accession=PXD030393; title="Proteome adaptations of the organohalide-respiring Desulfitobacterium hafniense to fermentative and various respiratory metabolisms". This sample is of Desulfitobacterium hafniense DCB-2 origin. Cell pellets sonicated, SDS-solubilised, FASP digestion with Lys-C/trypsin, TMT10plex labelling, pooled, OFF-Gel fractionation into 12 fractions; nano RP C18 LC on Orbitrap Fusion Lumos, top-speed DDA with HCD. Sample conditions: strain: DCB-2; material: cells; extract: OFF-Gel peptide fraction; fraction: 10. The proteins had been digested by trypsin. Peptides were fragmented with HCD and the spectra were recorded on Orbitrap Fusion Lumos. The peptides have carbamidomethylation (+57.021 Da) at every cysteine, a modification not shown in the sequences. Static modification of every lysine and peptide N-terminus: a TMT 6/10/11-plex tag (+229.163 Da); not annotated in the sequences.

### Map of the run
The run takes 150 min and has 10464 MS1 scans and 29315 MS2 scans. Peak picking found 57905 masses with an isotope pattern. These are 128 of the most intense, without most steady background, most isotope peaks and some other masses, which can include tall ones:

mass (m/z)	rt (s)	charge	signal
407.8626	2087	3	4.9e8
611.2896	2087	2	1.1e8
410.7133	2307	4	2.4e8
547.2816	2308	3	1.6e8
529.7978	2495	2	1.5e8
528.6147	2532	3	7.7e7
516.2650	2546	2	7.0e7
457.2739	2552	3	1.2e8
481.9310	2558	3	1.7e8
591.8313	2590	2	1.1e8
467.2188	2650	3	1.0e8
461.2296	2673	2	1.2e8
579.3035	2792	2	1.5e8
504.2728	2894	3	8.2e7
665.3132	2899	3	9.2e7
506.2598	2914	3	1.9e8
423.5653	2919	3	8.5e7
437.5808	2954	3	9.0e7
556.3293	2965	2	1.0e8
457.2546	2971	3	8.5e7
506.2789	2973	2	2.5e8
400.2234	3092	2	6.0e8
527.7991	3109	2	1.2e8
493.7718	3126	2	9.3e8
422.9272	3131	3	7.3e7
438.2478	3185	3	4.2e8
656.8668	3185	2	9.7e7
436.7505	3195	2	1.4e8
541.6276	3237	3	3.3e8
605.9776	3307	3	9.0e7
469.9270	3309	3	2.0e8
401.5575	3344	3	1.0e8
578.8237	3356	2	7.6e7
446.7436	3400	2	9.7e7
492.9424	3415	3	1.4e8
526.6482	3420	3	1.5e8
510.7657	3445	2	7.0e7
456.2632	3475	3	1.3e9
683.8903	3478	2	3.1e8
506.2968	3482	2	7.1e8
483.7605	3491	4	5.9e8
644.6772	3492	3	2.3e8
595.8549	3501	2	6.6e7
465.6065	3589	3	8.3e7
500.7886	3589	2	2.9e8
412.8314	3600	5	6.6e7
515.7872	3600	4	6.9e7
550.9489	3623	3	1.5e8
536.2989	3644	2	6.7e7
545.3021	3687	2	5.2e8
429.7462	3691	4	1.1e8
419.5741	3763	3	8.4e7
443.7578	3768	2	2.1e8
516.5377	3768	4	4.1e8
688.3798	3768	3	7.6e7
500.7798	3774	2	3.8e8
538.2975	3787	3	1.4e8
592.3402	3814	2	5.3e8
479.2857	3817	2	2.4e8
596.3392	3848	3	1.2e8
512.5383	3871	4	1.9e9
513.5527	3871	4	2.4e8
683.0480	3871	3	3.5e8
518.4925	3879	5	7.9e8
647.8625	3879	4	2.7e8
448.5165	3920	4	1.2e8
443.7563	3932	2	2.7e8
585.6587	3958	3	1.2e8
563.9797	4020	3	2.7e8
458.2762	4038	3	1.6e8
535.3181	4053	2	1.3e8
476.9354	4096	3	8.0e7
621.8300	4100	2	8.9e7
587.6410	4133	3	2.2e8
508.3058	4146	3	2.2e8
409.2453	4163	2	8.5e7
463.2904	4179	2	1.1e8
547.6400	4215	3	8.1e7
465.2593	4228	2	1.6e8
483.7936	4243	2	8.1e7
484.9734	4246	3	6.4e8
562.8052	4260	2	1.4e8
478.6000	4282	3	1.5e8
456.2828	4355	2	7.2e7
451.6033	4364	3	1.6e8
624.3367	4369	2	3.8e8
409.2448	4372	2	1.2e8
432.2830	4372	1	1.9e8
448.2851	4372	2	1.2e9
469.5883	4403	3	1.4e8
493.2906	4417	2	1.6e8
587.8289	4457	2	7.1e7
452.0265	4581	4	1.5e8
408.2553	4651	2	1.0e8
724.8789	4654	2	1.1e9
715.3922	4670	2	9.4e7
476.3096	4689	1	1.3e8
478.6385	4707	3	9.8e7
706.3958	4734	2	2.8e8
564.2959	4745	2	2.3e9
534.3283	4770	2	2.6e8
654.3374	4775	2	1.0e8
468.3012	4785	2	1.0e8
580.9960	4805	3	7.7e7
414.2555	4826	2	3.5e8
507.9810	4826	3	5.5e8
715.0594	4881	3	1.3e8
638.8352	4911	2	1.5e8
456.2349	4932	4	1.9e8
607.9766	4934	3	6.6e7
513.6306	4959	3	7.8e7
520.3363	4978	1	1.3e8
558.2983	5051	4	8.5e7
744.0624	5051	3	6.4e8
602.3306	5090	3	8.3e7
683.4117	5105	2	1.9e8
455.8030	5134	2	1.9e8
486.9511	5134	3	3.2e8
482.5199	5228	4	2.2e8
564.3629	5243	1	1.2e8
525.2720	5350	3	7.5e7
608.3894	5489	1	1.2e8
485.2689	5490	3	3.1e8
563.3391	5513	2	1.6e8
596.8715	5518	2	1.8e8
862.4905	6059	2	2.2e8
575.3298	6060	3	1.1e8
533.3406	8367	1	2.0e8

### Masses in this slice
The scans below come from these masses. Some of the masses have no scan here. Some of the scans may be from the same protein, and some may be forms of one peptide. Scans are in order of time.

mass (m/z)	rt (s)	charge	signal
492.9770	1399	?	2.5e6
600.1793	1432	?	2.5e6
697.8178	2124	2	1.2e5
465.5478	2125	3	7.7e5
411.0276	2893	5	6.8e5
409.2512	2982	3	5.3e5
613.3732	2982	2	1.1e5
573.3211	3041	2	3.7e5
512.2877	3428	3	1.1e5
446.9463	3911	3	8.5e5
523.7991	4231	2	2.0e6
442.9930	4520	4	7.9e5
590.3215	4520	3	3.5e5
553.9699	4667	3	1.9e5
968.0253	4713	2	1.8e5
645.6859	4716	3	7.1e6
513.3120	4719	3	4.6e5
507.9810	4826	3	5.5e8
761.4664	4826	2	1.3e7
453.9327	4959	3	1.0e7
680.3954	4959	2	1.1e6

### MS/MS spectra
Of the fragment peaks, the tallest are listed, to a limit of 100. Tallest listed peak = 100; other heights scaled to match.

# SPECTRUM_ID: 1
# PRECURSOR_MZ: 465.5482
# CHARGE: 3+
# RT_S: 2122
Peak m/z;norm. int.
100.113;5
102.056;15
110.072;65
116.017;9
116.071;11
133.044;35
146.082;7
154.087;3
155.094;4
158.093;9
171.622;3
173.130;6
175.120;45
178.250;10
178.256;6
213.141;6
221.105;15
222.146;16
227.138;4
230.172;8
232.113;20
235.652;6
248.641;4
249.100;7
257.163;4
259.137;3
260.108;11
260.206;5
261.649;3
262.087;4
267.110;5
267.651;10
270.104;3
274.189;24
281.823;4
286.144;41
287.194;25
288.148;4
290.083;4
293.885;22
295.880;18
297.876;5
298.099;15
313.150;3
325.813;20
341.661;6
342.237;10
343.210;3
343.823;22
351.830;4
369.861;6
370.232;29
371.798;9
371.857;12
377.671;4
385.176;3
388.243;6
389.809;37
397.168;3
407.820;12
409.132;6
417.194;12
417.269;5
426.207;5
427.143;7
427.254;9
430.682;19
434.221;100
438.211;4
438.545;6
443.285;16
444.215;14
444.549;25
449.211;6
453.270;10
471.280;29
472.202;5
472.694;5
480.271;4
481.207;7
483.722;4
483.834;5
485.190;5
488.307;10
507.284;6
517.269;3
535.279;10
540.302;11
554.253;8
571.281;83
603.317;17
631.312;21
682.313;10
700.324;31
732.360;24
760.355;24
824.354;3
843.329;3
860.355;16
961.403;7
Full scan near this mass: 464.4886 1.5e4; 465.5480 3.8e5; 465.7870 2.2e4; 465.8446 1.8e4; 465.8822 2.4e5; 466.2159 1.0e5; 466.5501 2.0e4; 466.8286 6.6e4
ID: GM(ox)TCEHCVR
Conf.: 98%
Source protein: Copper-exporting P-type ATPase (Dhaf_3727, B8FRI3)
Peak identities:
| m/z | ion |
|---|---|
| 571.281 | y4 |
| 110.072 | H immonium |
| 175.120 | y1 |
| 286.144 | y4^2 |
| 133.044 | C(cam) immonium |
| 700.324 | y5 |
| 370.232 | b2-CH4SO |
| 471.280 | b3-CH4SO |
| 287.194 | b1 |
| 274.189 | y2 |
| 760.355 | b5-CH4SO |
| 631.312 | b4-CH4SO |
| 232.113 | internal CV-CO |
| 430.682 | y6^2 |
| 860.355 | y6 |
| 102.056 | E immonium |
| 298.099 | internal HC |
| 444.215 | p-CH4SO^3 |
| 417.194 | y3-NH3 |
| 260.108 | internal CV |
| 535.279 | b3 |
| 682.313 | y5-H2O |
| 158.093 | y1-NH3 |
| 230.172 | cleaved tag |
| 554.253 | y4-NH3 |
| 249.100 | internal EH-H2O |
| 481.207 | b6^2 |
| 427.143 | internal CEH |
| 507.284 | a3 |
| 409.132 | internal CEH-H2O |
| 341.661 | y5-H2O^2 |
| 267.110 | internal EH |
| 472.694 | y7-NH3^2 |
| 472.202 | b6-H2O^2 |
| 257.163 | y2-NH3 |
| 262.087 | internal TC |
| 290.083 | internal CE |
| 517.269 | b3-H2O |
| 270.104 | internal HC-CO |
| 397.168 | internal HCV |
| 824.354 | b5 |
| 843.329 | y6-NH3 |

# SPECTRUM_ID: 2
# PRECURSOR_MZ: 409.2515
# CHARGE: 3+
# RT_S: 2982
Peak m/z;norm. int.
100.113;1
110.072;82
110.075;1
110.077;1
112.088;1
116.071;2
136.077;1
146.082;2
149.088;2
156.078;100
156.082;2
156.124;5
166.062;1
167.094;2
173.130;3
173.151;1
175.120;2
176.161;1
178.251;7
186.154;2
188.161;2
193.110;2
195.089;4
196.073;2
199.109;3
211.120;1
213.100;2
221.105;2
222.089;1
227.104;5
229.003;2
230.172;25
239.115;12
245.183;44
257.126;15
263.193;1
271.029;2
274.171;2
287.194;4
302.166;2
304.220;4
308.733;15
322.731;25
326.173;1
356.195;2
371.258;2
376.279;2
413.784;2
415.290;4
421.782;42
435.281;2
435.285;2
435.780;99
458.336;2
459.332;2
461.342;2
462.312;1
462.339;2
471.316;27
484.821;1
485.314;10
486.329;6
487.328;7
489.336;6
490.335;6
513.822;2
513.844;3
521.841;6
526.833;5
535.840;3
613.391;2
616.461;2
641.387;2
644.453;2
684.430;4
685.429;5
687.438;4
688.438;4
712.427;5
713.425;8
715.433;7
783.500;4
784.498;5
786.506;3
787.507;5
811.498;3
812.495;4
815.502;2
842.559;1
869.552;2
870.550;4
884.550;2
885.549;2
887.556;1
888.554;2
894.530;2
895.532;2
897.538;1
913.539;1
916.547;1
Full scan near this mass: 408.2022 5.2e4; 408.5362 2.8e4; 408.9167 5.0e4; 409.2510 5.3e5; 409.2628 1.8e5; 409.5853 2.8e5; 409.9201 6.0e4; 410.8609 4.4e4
ID: GKPEVTH
Conf.: 95%
Source protein: Copper-exporting P-type ATPase (Dhaf_3727, B8FRI3)
Peak identities:
| m/z | ion |
|---|---|
| 156.078 | y1 |
| 435.780 | b4^2 |
| 110.072 | H immonium |
| 322.731 | b2^2 |
| 230.172 | cleaved tag |
| 257.126 | y2 |
| 239.115 | y2-H2O |
| 485.314 | b5^2 |
| 227.104 | internal PE |
| 526.833 | b6-H2O^2 |
| 287.194 | b1 |
| 870.550 | b4 |
| 535.840 | b6^2 |
| 199.109 | internal PE-CO |
| 371.258 | b3^2 |
| 356.195 | y3 |
| 616.461 | a2 |
| 644.453 | b2 |
| 326.173 | internal PEV |
| 842.559 | a4 |

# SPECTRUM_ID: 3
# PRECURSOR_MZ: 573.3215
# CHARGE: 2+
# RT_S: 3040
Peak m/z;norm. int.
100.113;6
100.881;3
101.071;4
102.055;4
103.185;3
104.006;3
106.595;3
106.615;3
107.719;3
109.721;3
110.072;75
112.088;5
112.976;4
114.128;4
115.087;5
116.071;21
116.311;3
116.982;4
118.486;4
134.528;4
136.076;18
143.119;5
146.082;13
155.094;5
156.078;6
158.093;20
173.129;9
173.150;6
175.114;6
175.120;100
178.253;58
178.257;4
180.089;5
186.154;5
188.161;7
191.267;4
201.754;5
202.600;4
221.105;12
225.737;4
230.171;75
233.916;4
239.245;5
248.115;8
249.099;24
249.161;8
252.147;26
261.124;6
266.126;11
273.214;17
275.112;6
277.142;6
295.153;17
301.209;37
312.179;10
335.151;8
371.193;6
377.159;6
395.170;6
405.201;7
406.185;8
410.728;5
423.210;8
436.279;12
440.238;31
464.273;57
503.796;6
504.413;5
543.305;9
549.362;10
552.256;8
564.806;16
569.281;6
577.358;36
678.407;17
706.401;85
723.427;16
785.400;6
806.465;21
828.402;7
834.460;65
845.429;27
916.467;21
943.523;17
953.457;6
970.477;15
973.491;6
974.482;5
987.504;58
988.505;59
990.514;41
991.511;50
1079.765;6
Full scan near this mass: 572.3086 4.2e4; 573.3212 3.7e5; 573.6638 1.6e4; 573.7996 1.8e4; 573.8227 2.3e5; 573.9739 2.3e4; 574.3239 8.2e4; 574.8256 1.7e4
ID: AYLEQHR
Conf.: 99%
Source protein: Methyltransferase (Dhaf_3830, B8FRT6)
Peak identities:
| m/z | ion |
|---|---|
| 175.120 | y1 |
| 706.401 | b4 |
| 110.072 | H immonium |
| 230.171 | cleaved tag |
| 834.460 | b5 |
| 464.273 | b2 |
| 301.209 | b1 |
| 577.358 | b3 |
| 440.238 | y3 |
| 845.429 | y6 |
| 806.465 | a5 |
| 158.093 | y1-NH3 |
| 136.076 | Y immonium |
| 295.153 | y2-NH3 |
| 273.214 | a1 |
| 678.407 | a4 |
| 564.806 | p-NH3^2 |
| 436.279 | a2 |
| 266.126 | internal QH |
| 549.362 | a3 |
| 312.179 | y2 |
| 552.256 | y4-NH3 |
| 828.402 | y6-NH3 |
| 395.170 | internal EQH |
| 377.159 | internal EQH-H2O |
| 569.281 | y4 |
| 371.193 | internal LEQ |
| 112.088 | R-NH3 immonium |
| 102.055 | E immonium |
| 101.071 | Q immonium |

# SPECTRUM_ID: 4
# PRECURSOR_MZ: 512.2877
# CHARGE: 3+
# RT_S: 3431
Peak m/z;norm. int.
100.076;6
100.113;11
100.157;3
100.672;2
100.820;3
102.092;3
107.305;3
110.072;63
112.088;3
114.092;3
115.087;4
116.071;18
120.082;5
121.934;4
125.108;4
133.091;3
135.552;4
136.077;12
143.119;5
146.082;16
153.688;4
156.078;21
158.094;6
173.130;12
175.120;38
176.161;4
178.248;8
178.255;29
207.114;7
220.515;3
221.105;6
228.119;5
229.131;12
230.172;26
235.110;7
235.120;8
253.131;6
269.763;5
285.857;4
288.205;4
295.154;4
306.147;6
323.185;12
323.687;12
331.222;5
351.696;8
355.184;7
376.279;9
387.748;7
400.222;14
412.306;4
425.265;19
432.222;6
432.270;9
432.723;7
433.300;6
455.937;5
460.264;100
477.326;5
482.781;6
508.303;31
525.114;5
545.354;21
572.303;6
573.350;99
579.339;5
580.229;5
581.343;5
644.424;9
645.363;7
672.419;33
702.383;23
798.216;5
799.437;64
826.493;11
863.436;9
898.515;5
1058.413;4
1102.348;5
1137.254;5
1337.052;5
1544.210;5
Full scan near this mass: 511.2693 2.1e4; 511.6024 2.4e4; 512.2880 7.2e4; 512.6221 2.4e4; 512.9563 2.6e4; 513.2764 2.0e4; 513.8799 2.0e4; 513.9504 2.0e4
ID: TELVPGHM(ox)HLR
Conf.: 99%
Source protein: Dihydroxy-acid dehydratase (ilvD, B8FU95)
Peak identities:
| m/z | ion |
|---|---|
| 460.264 | b2 |
| 573.350 | b3 |
| 799.437 | y7-CH4SO |
| 110.072 | H immonium |
| 175.120 | y1 |
| 672.419 | b4 |
| 508.303 | y4-CH4SO |
| 230.172 | cleaved tag |
| 702.383 | y6-CH4SO |
| 545.354 | a3 |
| 425.265 | y3 |
| 400.222 | y7-CH4SO^2 |
| 323.185 | y5-CH4SO^2 |
| 826.493 | b6 |
| 432.270 | a2 |
| 644.424 | a4 |
| 863.436 | y7 |
| 645.363 | y5-CH4SO |
| 355.184 | y5^2 |
| 572.303 | y4 |
| 158.094 | y1-NH3 |
| 432.222 | y7^2 |
| 331.222 | b1 |
| 288.205 | y2 |
| 112.088 | R-NH3 immonium |

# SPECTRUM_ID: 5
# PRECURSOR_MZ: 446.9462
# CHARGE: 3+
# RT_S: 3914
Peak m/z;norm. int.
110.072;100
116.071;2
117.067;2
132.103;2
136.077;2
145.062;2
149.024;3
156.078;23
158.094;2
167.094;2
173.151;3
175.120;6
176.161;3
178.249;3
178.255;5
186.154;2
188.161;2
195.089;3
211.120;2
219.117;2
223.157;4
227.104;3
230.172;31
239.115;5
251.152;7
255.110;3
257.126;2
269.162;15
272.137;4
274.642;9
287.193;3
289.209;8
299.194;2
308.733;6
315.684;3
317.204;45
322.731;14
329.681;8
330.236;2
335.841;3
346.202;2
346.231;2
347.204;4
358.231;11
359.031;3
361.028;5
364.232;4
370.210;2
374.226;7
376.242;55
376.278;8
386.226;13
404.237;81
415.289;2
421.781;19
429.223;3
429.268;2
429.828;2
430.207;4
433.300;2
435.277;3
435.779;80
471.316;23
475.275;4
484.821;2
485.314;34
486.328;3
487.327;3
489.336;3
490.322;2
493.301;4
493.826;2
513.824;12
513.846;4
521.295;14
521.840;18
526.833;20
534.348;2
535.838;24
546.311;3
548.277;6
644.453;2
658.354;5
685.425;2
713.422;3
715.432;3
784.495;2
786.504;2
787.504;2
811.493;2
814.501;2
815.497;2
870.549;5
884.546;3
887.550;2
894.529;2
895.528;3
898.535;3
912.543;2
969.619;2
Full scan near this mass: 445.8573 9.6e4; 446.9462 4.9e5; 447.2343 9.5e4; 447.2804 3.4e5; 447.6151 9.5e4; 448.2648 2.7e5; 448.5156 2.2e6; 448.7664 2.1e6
Compared with scan 2, this peptide measures about 113.08 Da heavier. The peaks in common include that scan's b1, b2, b2^2, b4, b4^2, b5^2 and b6^2. Moved by the same mass: that scan's y1 to 269.162 (y2 here), y2 to 370.210 (y3 here).
ID: GKPEVTHL
Conf.: 95%
Source protein: Copper-exporting P-type ATPase (Dhaf_3727, B8FRI3)
Peak identities:
| m/z | ion |
|---|---|
| 110.072 | H immonium |
| 435.779 | b4^2 |
| 485.314 | b5^2 |
| 230.172 | cleaved tag |
| 535.838 | b6^2 |
| 526.833 | b6-H2O^2 |
| 269.162 | y2 |
| 322.731 | b2^2 |
| 251.152 | y2-H2O |
| 870.549 | b4 |
| 287.193 | b1 |
| 644.453 | b2 |
| 370.210 | y3 |
| 132.103 | y1 |
| 969.619 | b5 |

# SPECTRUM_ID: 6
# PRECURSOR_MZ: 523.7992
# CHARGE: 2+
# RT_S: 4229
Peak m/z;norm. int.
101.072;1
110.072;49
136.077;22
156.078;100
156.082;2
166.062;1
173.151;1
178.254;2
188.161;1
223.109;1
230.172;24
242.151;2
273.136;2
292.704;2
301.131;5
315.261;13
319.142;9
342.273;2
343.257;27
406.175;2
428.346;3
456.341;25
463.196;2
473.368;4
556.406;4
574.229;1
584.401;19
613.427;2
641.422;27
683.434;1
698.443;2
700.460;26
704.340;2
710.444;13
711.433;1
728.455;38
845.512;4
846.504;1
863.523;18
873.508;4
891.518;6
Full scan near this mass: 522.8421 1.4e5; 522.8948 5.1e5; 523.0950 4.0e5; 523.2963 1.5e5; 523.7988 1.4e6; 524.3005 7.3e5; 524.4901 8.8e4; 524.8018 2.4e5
ID: ILQGSYH
Conf.: 99%
Source protein: Beta-lactamase domain protein (Dhaf_1187, B8G130)
Peak identities:
| m/z | ion |
|---|---|
| 156.078 | y1 |
| 110.072 | H immonium |
| 728.455 | b5 |
| 641.422 | b4 |
| 343.257 | b1 |
| 700.460 | a5 |
| 456.341 | b2 |
| 230.172 | cleaved tag |
| 136.077 | Y immonium |
| 584.401 | b3 |
| 863.523 | a6 |
| 710.444 | b5-H2O |
| 315.261 | a1 |
| 319.142 | y2 |
| 891.518 | b6 |
| 301.131 | y2-H2O |
| 556.406 | a3 |
| 873.508 | b6-H2O |
| 428.346 | a2 |
| 463.196 | y4 |
| 242.151 | internal LQ |
| 613.427 | a4 |
| 704.340 | y6 |
| 406.175 | y3 |
| 711.433 | b5-NH3 |
| 574.229 | y5-NH3 |
| 101.072 | Q immonium |

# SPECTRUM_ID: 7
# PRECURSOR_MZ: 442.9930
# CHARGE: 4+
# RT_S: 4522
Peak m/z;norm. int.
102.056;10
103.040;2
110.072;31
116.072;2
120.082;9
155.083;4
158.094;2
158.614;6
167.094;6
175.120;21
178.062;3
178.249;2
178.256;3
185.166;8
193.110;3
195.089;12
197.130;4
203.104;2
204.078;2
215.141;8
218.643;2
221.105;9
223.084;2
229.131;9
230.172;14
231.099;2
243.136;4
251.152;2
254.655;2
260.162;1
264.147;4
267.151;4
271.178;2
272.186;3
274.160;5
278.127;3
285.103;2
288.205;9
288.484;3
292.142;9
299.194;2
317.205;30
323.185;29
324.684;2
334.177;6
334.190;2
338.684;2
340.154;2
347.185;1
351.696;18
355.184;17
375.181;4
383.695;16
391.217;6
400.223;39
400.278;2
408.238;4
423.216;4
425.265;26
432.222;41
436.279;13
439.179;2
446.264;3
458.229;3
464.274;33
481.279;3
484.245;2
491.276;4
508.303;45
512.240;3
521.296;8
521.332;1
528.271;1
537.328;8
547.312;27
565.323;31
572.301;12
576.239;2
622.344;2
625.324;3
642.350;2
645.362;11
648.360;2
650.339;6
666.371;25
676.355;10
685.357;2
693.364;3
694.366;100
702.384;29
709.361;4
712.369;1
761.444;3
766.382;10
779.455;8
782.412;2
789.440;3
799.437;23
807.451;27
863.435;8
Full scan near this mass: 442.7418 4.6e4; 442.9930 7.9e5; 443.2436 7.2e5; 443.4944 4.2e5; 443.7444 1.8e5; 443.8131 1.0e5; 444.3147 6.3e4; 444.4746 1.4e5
Against scan 4, the neutral mass is about 234.10 Da heavier. Recurring here: that scan's y1, y2, y3, y4, y5^2, y7 and y7^2. Moved by the same mass: scan 4's b1 to 565.323 (b3 here), b2 to 694.366 (b4 here), b3 to 807.451 (b5 here).
ID: SFTELVPGHM(ox)HLR
Conf.: 99%
Source protein: Dihydroxy-acid dehydratase (ilvD, B8FU95)
Peak identities:
| m/z | ion |
|---|---|
| 694.366 | b4 |
| 508.303 | y4-CH4SO |
| 432.222 | y7^2 |
| 400.223 | y7-CH4SO^2 |
| 464.274 | b2 |
| 565.323 | b3 |
| 110.072 | H immonium |
| 317.205 | b1 |
| 323.185 | y5-CH4SO^2 |
| 702.384 | y6-CH4SO |
| 547.312 | b3-H2O |
| 807.451 | b5 |
| 425.265 | y3 |
| 666.371 | a4 |
| 799.437 | y7-CH4SO |
| 175.120 | y1 |
| 351.696 | y6-CH4SO^2 |
| 355.184 | y5^2 |
| 383.695 | y6^2 |
| 230.172 | cleaved tag |
| 436.279 | a2 |
| 572.301 | y4 |
| 195.089 | internal GH |
| 645.362 | y5-CH4SO |
| 676.355 | b4-H2O |
| 102.056 | E immonium |
| 766.382 | y6 |
| 288.205 | y2 |
| 292.142 | internal PGH |
| 120.082 | F immonium |
| 215.141 | internal EL-CO |
| 863.435 | y7 |
| 537.328 | a3 |
| 779.455 | a5 |
| 167.094 | internal GH-CO |
| 243.136 | internal EL |
| 709.361 | y5 |
| 155.083 | internal PG |
| 408.238 | y3-NH3 |
| 197.130 | internal VP |
| 375.181 | y6-NH3^2 |
| 446.264 | b2-H2O |
| 288.484 | y7^3 |
| 789.440 | b5-H2O |
| 285.103 | internal HM(ox) |
| 251.152 | internal HL |
| 271.178 | y2-NH3 |
| 576.239 | internal PGHM(ox)H |
| 231.099 | internal TE |
| 439.179 | internal PGHM(ox) |
| 203.104 | internal TE-CO |
| 158.094 | y1-NH3 |

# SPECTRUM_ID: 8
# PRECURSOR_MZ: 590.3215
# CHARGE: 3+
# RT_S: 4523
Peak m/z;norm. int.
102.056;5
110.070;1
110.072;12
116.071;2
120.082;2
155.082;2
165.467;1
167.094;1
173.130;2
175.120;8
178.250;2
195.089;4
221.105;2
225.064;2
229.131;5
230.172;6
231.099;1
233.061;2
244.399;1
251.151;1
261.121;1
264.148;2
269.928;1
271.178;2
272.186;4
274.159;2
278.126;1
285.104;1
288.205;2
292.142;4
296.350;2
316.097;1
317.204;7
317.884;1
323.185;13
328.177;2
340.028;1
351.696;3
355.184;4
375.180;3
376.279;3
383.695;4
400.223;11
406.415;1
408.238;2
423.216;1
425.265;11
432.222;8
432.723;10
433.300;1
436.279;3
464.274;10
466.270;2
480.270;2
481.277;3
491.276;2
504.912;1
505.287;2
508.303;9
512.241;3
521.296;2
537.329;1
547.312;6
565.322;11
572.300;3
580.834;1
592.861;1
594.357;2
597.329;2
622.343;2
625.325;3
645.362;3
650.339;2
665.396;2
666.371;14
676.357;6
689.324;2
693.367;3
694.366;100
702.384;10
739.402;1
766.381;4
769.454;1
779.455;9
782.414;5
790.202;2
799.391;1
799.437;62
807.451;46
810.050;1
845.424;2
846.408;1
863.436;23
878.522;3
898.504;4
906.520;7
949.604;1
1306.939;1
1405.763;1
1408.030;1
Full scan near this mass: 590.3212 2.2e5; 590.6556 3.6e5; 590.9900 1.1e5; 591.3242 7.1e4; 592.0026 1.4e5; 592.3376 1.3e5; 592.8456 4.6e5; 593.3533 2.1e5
The same neutral mass as scan 7, at another charge and at about the same time. The peaks in common include scan 7's y2, y3, y4, y5^2, y6, y6^2, y7 and y7^2.
ID: SFTELVPGHM(ox)HLR
Conf.: 98%
Source protein: Dihydroxy-acid dehydratase (ilvD, B8FU95)
Peak identities:
| m/z | ion |
|---|---|
| 694.366 | b4 |
| 799.437 | y7-CH4SO |
| 807.451 | b5 |
| 863.436 | y7 |
| 666.371 | a4 |
| 323.185 | y5-CH4SO^2 |
| 110.072 | H immonium |
| 565.322 | b3 |
| 400.223 | y7-CH4SO^2 |
| 425.265 | y3 |
| 464.274 | b2 |
| 702.384 | y6-CH4SO |
| 779.455 | a5 |
| 508.303 | y4-CH4SO |
| 175.120 | y1 |
| 432.222 | y7^2 |
| 906.520 | b6 |
| 317.204 | b1 |
| 547.312 | b3-H2O |
| 230.172 | cleaved tag |
| 676.357 | b4-H2O |
| 102.056 | E immonium |
| 766.381 | y6 |
| 383.695 | y6^2 |
| 355.184 | y5^2 |
| 292.142 | internal PGH |
| 898.504 | y8-CH4SO |
| 195.089 | internal GH |
| 878.522 | a6 |
| 645.362 | y5-CH4SO |
| 436.279 | a2 |
| 572.300 | y4 |
| 351.696 | y6-CH4SO^2 |
| 375.180 | y6-NH3^2 |
| 288.205 | y2 |
| 408.238 | y3-NH3 |
| 689.324 | internal PGHM(ox)HL |
| 120.082 | F immonium |
| 155.082 | internal PG |
| 271.178 | y2-NH3 |
| 285.104 | internal HM(ox) |
| 846.408 | y7-NH3 |
| 251.151 | internal HL |
| 537.329 | a3 |
| 231.099 | internal TE |
| 167.094 | internal GH-CO |

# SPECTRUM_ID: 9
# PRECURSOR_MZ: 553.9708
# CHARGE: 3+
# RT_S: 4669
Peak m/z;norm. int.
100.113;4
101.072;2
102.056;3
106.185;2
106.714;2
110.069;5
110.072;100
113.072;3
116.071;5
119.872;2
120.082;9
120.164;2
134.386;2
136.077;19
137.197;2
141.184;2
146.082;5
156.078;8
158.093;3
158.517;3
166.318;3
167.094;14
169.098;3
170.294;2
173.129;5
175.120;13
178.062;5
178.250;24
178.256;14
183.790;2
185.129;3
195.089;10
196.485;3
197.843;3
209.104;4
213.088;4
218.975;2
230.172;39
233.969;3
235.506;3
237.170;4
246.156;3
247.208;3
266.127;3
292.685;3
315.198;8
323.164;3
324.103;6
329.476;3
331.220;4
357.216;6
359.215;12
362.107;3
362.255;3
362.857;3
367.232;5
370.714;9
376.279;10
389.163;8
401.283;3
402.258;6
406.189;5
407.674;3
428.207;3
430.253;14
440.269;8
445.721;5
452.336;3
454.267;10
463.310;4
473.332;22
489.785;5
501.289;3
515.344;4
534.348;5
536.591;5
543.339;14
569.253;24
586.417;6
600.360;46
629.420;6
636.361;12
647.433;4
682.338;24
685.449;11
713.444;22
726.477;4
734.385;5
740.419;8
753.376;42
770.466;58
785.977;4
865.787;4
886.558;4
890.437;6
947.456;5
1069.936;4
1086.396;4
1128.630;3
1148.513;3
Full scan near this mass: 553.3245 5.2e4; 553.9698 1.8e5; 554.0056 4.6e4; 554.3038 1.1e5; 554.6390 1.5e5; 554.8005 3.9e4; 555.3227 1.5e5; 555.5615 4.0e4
ID: EALGLGHAIYCAR
Conf.: 99%
Source protein: UTP--glucose-1-phosphate uridylyltransferase (Dhaf_4514, B8FWL7)
Peak identities:
| m/z | ion |
|---|---|
| 110.072 | H immonium |
| 770.466 | b6 |
| 600.360 | b4 |
| 753.376 | y6 |
| 230.172 | cleaved tag |
| 569.253 | y4 |
| 682.338 | y5 |
| 713.444 | b5 |
| 136.077 | Y immonium |
| 543.339 | b3 |
| 430.253 | b2 |
| 167.094 | internal GH-CO |
| 175.120 | y1 |
| 359.215 | b1 |
| 685.449 | a5 |
| 195.089 | internal GH |
| 454.267 | b7^2 |
| 389.163 | y3-NH3 |
| 324.103 | internal YC |
| 890.437 | y7 |
| 402.258 | a2 |
| 406.189 | y3 |
| 947.456 | y8 |
| 489.785 | b8^2 |
| 734.385 | b12-H2O^2 |
| 445.721 | y7^2 |
| 515.344 | a3 |
| 209.104 | internal HA |
| 331.220 | a1 |
| 266.127 | internal GHA |
| 246.156 | y2 |
| 158.093 | y1-NH3 |
| 102.056 | E immonium |
| 185.129 | internal AL |

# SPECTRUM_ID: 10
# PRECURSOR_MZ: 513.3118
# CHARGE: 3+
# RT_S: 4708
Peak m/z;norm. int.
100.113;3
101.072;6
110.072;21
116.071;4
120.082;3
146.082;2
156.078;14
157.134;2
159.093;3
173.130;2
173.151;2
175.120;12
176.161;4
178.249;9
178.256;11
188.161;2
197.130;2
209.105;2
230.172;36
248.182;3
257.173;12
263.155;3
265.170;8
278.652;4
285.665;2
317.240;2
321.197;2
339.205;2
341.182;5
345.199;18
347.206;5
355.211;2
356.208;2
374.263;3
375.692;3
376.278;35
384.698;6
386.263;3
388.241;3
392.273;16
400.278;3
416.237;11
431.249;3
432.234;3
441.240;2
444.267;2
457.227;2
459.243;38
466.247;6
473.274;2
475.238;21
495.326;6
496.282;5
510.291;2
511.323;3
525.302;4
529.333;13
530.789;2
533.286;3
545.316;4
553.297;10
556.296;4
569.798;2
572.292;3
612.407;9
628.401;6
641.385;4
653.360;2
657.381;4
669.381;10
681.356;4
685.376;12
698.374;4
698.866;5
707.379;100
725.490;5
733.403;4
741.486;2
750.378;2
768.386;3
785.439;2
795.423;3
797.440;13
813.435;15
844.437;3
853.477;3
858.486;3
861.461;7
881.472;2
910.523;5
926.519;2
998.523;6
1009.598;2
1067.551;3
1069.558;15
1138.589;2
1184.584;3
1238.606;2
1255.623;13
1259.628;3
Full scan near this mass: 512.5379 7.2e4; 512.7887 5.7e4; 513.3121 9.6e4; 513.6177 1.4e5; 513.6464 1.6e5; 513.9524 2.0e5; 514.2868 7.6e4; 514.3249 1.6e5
ID: DNPLQIVH(ox)K
Conf.: 90%
Source protein: Beta-lactamase domain protein (Dhaf_1187, B8G130)
Peak identities:
| m/z | ion |
|---|---|
| 459.243 | b2 |
| 230.172 | cleaved tag |
| 376.278 | y1 |
| 110.072 | H immonium |
| 345.199 | b1 |
| 797.440 | b5 |
| 529.333 | y2 |
| 669.381 | b4 |
| 265.170 | y2^2 |
| 101.072 | Q immonium |
| 628.401 | y3 |
| 910.523 | b6 |
| 641.385 | a4 |
| 556.296 | b3 |
| 511.323 | y2-H2O |
| 431.249 | a2 |
| 741.486 | y4 |
| 339.205 | internal PLQ |
| 1009.598 | b7 |

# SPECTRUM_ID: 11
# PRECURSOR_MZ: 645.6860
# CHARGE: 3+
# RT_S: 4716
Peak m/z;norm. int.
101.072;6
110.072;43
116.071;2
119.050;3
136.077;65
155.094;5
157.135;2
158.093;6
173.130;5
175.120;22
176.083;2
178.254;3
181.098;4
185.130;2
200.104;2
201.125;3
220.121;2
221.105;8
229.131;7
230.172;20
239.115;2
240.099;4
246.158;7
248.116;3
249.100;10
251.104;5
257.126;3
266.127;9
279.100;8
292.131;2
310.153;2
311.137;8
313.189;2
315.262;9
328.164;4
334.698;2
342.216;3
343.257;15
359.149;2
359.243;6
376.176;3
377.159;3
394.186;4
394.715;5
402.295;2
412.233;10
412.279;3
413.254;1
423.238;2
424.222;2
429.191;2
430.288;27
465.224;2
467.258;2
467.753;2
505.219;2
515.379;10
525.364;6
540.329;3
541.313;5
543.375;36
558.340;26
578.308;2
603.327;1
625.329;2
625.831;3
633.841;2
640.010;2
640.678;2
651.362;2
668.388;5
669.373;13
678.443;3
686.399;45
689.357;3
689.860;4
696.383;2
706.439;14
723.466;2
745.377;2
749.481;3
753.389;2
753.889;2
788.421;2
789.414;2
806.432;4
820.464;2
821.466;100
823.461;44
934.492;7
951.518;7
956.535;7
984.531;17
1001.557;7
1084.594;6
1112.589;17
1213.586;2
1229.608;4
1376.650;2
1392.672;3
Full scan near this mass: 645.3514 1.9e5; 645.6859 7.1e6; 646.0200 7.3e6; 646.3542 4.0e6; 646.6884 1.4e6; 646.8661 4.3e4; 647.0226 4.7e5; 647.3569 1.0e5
ID: ISIYDYQHQQALAR
Conf.: 99%
Source protein: Outer membrane efflux protein (Dhaf_4479, B8FWI2)
Peak identities:
| m/z | ion |
|---|---|
| 821.466 | b5 |
| 136.077 | Y immonium |
| 686.399 | y6 |
| 823.461 | y7 |
| 110.072 | H immonium |
| 543.375 | b3 |
| 430.288 | b2 |
| 558.340 | y5 |
| 175.120 | y1 |
| 230.172 | cleaved tag |
| 984.531 | b6 |
| 1112.589 | b7 |
| 343.257 | b1 |
| 706.439 | b4 |
| 669.373 | y6-NH3 |
| 412.233 | y7^2 |
| 515.379 | a3 |
| 315.262 | a1 |
| 266.127 | internal QH |
| 279.100 | internal YD |
| 934.492 | y8-NH3 |
| 246.158 | y2 |
| 951.518 | y8 |
| 956.535 | a6 |
| 229.131 | y2-NH3 |
| 359.243 | y3 |
| 101.072 | Q immonium |
| 1084.594 | a7 |
| 158.093 | y1-NH3 |
| 525.364 | b3-H2O |
| 251.104 | internal YD-CO |
| 173.130 | internal SI-CO |
| 541.313 | y5-NH3 |
| 1229.608 | y10 |
| 328.164 | internal QQA |
| 689.860 | b9^2+i |
| 394.186 | internal QHQ |
| 806.432 | y7-NH3 |
| 257.126 | internal QQ |
| 342.216 | y3-NH3 |
| 689.357 | b9^2 |
| 1392.672 | y11 |
| 412.279 | b2-H2O |
| 201.125 | internal SI |
| 678.443 | a4 |
| 625.831 | b8^2+i |
| 625.329 | b8^2 |
| 157.135 | internal AL-CO |
| 313.189 | internal QAL |
| 292.131 | internal YQ |
| 465.224 | internal HQQA |
| 753.889 | b10^2+i |
| 200.104 | internal QA |
| 402.295 | a2 |
| 185.130 | internal AL |
| 753.389 | b10^2 |
| 429.191 | internal YQH |
| 467.753 | y8-NH3^2 |
| 640.010 | p-NH3^3 |
| 413.254 | y4-NH3 |

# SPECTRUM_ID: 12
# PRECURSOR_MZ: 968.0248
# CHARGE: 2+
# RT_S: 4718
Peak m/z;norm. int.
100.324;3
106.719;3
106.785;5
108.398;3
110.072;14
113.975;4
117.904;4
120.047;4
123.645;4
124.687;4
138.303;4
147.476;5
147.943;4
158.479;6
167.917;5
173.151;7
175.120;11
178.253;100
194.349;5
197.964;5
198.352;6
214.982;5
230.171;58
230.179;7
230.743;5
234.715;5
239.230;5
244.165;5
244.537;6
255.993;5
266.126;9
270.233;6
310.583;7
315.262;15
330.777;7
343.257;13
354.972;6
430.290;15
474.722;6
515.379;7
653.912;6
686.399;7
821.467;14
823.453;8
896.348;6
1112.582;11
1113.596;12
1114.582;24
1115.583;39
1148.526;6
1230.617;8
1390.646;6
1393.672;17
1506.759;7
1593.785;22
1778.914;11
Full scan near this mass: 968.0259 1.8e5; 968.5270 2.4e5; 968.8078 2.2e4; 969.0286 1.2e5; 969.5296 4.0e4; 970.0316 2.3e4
Same neutral mass as scan 11, at another charge and at about the same time. Shared peaks include that scan's b1, b2, b5, b7, y1, y6 and y7.
ID: ISIYDYQHQQALAR
Conf.: 90%
Source protein: Outer membrane efflux protein (Dhaf_4479, B8FWI2)
Peak identities:
| m/z | ion |
|---|---|
| 230.171 | cleaved tag |
| 1114.582 | y9 |
| 430.290 | b2 |
| 315.262 | a1 |
| 110.072 | H immonium |
| 821.467 | b5 |
| 343.257 | b1 |
| 175.120 | y1 |
| 1112.582 | b7 |
| 823.453 | y7 |
| 515.379 | a3 |
| 686.399 | y6 |

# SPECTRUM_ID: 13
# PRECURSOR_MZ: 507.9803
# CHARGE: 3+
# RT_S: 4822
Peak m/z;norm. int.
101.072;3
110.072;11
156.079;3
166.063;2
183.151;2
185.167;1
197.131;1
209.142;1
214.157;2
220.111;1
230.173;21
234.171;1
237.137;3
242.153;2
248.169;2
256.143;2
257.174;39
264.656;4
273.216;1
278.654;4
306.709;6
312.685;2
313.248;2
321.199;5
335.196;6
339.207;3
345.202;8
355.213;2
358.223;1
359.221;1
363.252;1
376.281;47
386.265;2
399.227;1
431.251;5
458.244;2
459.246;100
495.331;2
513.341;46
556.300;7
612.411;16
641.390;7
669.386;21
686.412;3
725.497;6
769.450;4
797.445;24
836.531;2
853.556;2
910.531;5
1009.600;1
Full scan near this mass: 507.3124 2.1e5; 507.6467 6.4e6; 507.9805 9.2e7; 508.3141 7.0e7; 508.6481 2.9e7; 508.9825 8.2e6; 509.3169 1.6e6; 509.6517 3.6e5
Against scan 10, the neutral mass is about 15.99 Da lighter. The peaks in common include that scan's b1, b2, b3, b4, b5, b6, b7 and y1. Moved by the same mass, divided by the ion's charge: scan 10's y2 to 513.341, y2^2 to 257.174, y3 to 612.411, y4 to 725.497.
ID: DNPLQIVHK
Conf.: 99%
Source protein: Beta-lactamase domain protein (Dhaf_1187, B8G130)
Peak identities:
| m/z | ion |
|---|---|
| 459.246 | b2 |
| 376.281 | y1 |
| 513.341 | y2 |
| 257.174 | y2^2 |
| 797.445 | b5 |
| 669.386 | b4 |
| 230.173 | cleaved tag |
| 612.411 | y3 |
| 110.072 | H immonium |
| 345.202 | b1 |
| 556.300 | b3 |
| 641.390 | a4 |
| 725.497 | y4 |
| 306.709 | y3^2 |
| 431.251 | a2 |
| 910.531 | b6 |
| 769.450 | a5 |
| 101.072 | Q immonium |
| 339.207 | internal PLQ |
| 237.137 | internal VH |
| 214.157 | internal LQ-CO |
| 495.331 | y2-H2O |
| 836.531 | y5-NH3 |
| 853.556 | y5 |
| 242.153 | internal LQ |
| 1009.600 | b7 |
| 209.142 | internal VH-CO |
| 363.252 | y4^2 |

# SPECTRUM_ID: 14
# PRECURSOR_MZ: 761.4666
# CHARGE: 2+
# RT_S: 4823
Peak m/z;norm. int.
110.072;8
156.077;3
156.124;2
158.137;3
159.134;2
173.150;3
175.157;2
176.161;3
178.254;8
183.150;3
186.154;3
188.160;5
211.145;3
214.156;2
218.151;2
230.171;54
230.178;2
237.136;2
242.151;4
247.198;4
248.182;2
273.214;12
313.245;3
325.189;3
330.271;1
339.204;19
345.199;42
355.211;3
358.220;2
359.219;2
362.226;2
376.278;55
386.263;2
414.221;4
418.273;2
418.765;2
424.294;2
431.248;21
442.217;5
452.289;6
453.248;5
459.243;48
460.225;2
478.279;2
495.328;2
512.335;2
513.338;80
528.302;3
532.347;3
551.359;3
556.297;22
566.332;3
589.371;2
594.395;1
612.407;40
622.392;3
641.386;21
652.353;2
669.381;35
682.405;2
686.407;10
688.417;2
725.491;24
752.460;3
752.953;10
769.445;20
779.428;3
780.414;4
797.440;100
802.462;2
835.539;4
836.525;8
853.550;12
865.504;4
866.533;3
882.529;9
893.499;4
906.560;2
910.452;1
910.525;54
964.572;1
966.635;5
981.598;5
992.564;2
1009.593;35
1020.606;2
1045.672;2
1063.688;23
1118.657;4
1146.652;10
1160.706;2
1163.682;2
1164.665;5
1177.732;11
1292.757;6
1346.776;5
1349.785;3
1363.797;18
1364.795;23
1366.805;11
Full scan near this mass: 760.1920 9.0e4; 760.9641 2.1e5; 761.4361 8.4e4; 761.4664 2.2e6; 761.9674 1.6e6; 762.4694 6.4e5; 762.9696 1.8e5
The same neutral mass as scan 13, at another charge and at about the same time. The peaks in common include that scan's b5, b6, b7, y1, y2, y3, y4 and y5.
ID: DNPLQIVHK
Conf.: 99%
Source protein: Beta-lactamase domain protein (Dhaf_1187, B8G130)
Peak identities:
| m/z | ion |
|---|---|
| 797.440 | b5 |
| 513.338 | y2 |
| 376.278 | y1 |
| 910.525 | b6 |
| 230.171 | cleaved tag |
| 459.243 | b2 |
| 345.199 | b1 |
| 612.407 | y3 |
| 1009.593 | b7 |
| 669.381 | b4 |
| 725.491 | y4 |
| 1063.688 | y7 |
| 556.297 | b3 |
| 431.248 | a2 |
| 641.386 | a4 |
| 769.445 | a5 |
| 339.204 | internal PLQ |
| 853.550 | y5 |
| 1177.732 | y8 |
| 1146.652 | b8 |
| 752.953 | p-NH3^2 |
| 882.529 | a6 |
| 836.525 | y5-NH3 |
| 110.072 | H immonium |
| 452.289 | internal PLQI |
| 981.598 | a7 |
| 442.217 | b2-NH3 |
| 453.248 | internal NPLQ |
| 966.635 | y6 |
| 780.414 | b5-NH3 |
| 1118.657 | a8 |
| 242.151 | internal LQ |
| 893.499 | b6-NH3 |
| 183.150 | internal PL-CO |
| 779.428 | b5-H2O |
| 325.189 | internal NPL |
| 551.359 | internal PLQIV |
| 752.460 | p-H2O^2 |
| 211.145 | internal PL |
| 528.302 | a3 |
| 532.347 | y7^2 |
| 237.136 | internal VH |
| 688.417 | internal PLQIVH |
| 1160.706 | y8-NH3 |
| 495.328 | y2-H2O |
| 652.353 | b4-NH3 |
| 214.156 | internal LQ-CO |
| 992.564 | b7-NH3 |
| 418.765 | y5-NH3^2 |
| 589.371 | y8^2 |
| 478.279 | internal QIVH |
| 594.395 | y3-H2O |

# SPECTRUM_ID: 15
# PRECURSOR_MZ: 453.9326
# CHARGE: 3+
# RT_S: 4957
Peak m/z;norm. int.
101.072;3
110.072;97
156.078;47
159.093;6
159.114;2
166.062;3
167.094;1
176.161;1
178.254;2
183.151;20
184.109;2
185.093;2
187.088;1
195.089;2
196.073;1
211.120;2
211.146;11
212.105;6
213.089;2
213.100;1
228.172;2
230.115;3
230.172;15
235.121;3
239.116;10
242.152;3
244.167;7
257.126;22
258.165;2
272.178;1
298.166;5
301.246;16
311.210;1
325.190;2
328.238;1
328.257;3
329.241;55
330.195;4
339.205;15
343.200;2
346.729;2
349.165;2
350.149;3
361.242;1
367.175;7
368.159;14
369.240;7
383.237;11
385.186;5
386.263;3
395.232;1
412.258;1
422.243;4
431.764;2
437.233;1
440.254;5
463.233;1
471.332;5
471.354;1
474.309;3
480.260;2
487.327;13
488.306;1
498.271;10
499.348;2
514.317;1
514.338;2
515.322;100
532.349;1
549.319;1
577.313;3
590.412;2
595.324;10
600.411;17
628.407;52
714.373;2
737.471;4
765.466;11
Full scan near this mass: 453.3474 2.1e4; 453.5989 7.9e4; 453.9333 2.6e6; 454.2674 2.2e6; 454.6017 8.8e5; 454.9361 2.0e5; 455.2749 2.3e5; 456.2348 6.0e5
ID: VWIHPLQTH
Conf.: 99%
Source protein: Diguanylate cyclase (Dhaf_3290, B8G2F8)
Peak identities:
| m/z | ion |
|---|---|
| 515.322 | b2 |
| 110.072 | H immonium |
| 329.241 | b1 |
| 628.407 | b3 |
| 156.078 | y1 |
| 257.126 | y2 |
| 183.151 | internal PL-CO |
| 600.411 | a3 |
| 301.246 | a1 |
| 230.172 | cleaved tag |
| 339.205 | internal PLQ |
| 368.159 | y3-NH3 |
| 487.327 | a2 |
| 765.466 | b4 |
| 211.146 | internal PL |
| 383.237 | b4^2 |
| 595.324 | y5 |
| 498.271 | y4 |
| 239.116 | y2-H2O |
| 367.175 | y3-H2O |
| 212.105 | internal QT-H2O |
| 159.093 | W immonium |
| 385.186 | y3 |
| 440.254 | internal PLQT |
| 298.166 | y5^2 |
| 737.471 | a4 |
| 577.313 | y5-H2O |
| 242.152 | internal LQ |
| 230.115 | internal QT |
| 101.072 | Q immonium |
| 235.121 | internal HP |
| 431.764 | b5^2 |
| 480.260 | y4-H2O |
| 714.373 | y6-H2O |
| 343.200 | internal LQT |
| 325.190 | internal LQT-H2O |
| 488.306 | b6^2 |
| 437.233 | internal WIH |

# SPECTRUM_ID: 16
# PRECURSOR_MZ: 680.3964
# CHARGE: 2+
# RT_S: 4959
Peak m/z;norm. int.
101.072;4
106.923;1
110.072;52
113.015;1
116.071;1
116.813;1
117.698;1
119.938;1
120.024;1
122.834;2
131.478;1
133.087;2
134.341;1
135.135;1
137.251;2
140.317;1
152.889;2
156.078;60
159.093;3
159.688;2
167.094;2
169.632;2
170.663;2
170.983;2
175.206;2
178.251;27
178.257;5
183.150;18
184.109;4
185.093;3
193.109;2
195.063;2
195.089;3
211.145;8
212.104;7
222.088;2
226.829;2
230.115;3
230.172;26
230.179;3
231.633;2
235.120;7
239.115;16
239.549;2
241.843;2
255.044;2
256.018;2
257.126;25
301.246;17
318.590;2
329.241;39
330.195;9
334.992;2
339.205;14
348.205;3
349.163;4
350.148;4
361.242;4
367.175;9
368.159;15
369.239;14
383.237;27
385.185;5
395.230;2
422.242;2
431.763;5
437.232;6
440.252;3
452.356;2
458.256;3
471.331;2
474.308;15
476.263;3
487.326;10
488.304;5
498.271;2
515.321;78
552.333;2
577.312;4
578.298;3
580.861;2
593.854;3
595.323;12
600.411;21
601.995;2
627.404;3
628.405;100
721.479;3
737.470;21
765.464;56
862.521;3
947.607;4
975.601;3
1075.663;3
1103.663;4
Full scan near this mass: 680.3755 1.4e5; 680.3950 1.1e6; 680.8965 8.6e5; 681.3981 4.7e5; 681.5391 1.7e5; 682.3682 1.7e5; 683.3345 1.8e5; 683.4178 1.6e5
Same neutral mass as scan 15, at another charge and at about the same time. Shared peaks include that scan's b4^2, b5^2, b6^2, y1, y2, y3, y4 and y5.
ID: VWIHPLQTH
Conf.: 99%
Source protein: Diguanylate cyclase (Dhaf_3290, B8G2F8)
Peak identities:
| m/z | ion |
|---|---|
| 628.405 | b3 |
| 515.321 | b2 |
| 156.078 | y1 |
| 765.464 | b4 |
| 110.072 | H immonium |
| 329.241 | b1 |
| 383.237 | b4^2 |
| 230.172 | cleaved tag |
| 257.126 | y2 |
| 600.411 | a3 |
| 737.470 | a4 |
| 183.150 | internal PL-CO |
| 301.246 | a1 |
| 239.115 | y2-H2O |
| 368.159 | y3-NH3 |
| 339.205 | internal PLQ |
| 595.323 | y5 |
| 487.326 | a2 |
| 367.175 | y3-H2O |
| 211.145 | internal PL |
| 235.120 | internal HP |
| 212.104 | internal QT-H2O |
| 437.232 | internal WIH |
| 488.304 | b6^2 |
| 385.185 | y3 |
| 431.763 | b5^2 |
| 577.312 | y5-H2O |
| 947.607 | a6 |
| 101.072 | Q immonium |
| 1103.663 | b7 |
| 975.601 | b6 |
| 862.521 | b5 |
| 230.115 | internal QT |
| 476.263 | internal HPLQ |
| 1075.663 | a7 |
| 348.205 | internal IHP |
| 440.252 | internal PLQT |
| 593.854 | b8-H2O^2 |
| 159.093 | W immonium |
| 578.298 | y5-NH3 |
| 552.333 | b7^2 |
| 498.271 | y4 |

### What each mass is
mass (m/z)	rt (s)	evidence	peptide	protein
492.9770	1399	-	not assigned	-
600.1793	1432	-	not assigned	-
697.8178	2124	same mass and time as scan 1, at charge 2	GM(ox)TCEHCVR	Copper-exporting P-type ATPase (B8FRI3)
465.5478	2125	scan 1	GM(ox)TCEHCVR	Copper-exporting P-type ATPase (B8FRI3)
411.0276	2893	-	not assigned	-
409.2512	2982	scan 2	GKPEVTH	Copper-exporting P-type ATPase (B8FRI3)
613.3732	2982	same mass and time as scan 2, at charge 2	GKPEVTH	Copper-exporting P-type ATPase (B8FRI3)
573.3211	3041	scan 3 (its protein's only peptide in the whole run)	AYLEQHR	Methyltransferase (B8FRT6) (rests on one peptide)
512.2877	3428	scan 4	TELVPGHM(ox)HLR	ilvD
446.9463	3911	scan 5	GKPEVTHL	Copper-exporting P-type ATPase (B8FRI3)
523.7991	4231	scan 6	ILQGSYH	Beta-lactamase domain protein (B8G130)
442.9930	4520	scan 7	SFTELVPGHM(ox)HLR	ilvD
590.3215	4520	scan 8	SFTELVPGHM(ox)HLR	ilvD
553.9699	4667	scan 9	EALGLGHAIYCAR	UTP--glucose-1-phosphate uridylyltransferase (B8FWL7)
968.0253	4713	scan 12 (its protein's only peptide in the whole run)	ISIYDYQHQQALAR	Outer membrane efflux protein (B8FWI2) (rests on one peptide)
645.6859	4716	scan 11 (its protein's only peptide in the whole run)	ISIYDYQHQQALAR	Outer membrane efflux protein (B8FWI2) (rests on one peptide)
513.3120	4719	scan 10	DNPLQIVH(ox)K	Beta-lactamase domain protein (B8G130)
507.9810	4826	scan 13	DNPLQIVHK	Beta-lactamase domain protein (B8G130)
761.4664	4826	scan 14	DNPLQIVHK	Beta-lactamase domain protein (B8G130)
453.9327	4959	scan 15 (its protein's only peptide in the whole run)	VWIHPLQTH	Diguanylate cyclase (B8G2F8) (rests on one peptide)
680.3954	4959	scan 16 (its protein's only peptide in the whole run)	VWIHPLQTH	Diguanylate cyclase (B8G2F8) (rests on one peptide)

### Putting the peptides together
- Scans 1, 2 and 5: 3 peptides of Copper-exporting P-type ATPase (Dhaf_3727, B8FRI3). These scans cover residues 95-103 and 669-676 of its 976 residues.
- Scans 4, 7 and 8: 2 peptides of Dihydroxy-acid dehydratase (ilvD, B8FU95). These scans cover residues 39-51 of its 563 residues.
- Scans 6, 10, 13 and 14: 2 peptides of Beta-lactamase domain protein (Dhaf_1187, B8G130). These scans cover residues 109-115 and 231-239 of its 396 residues.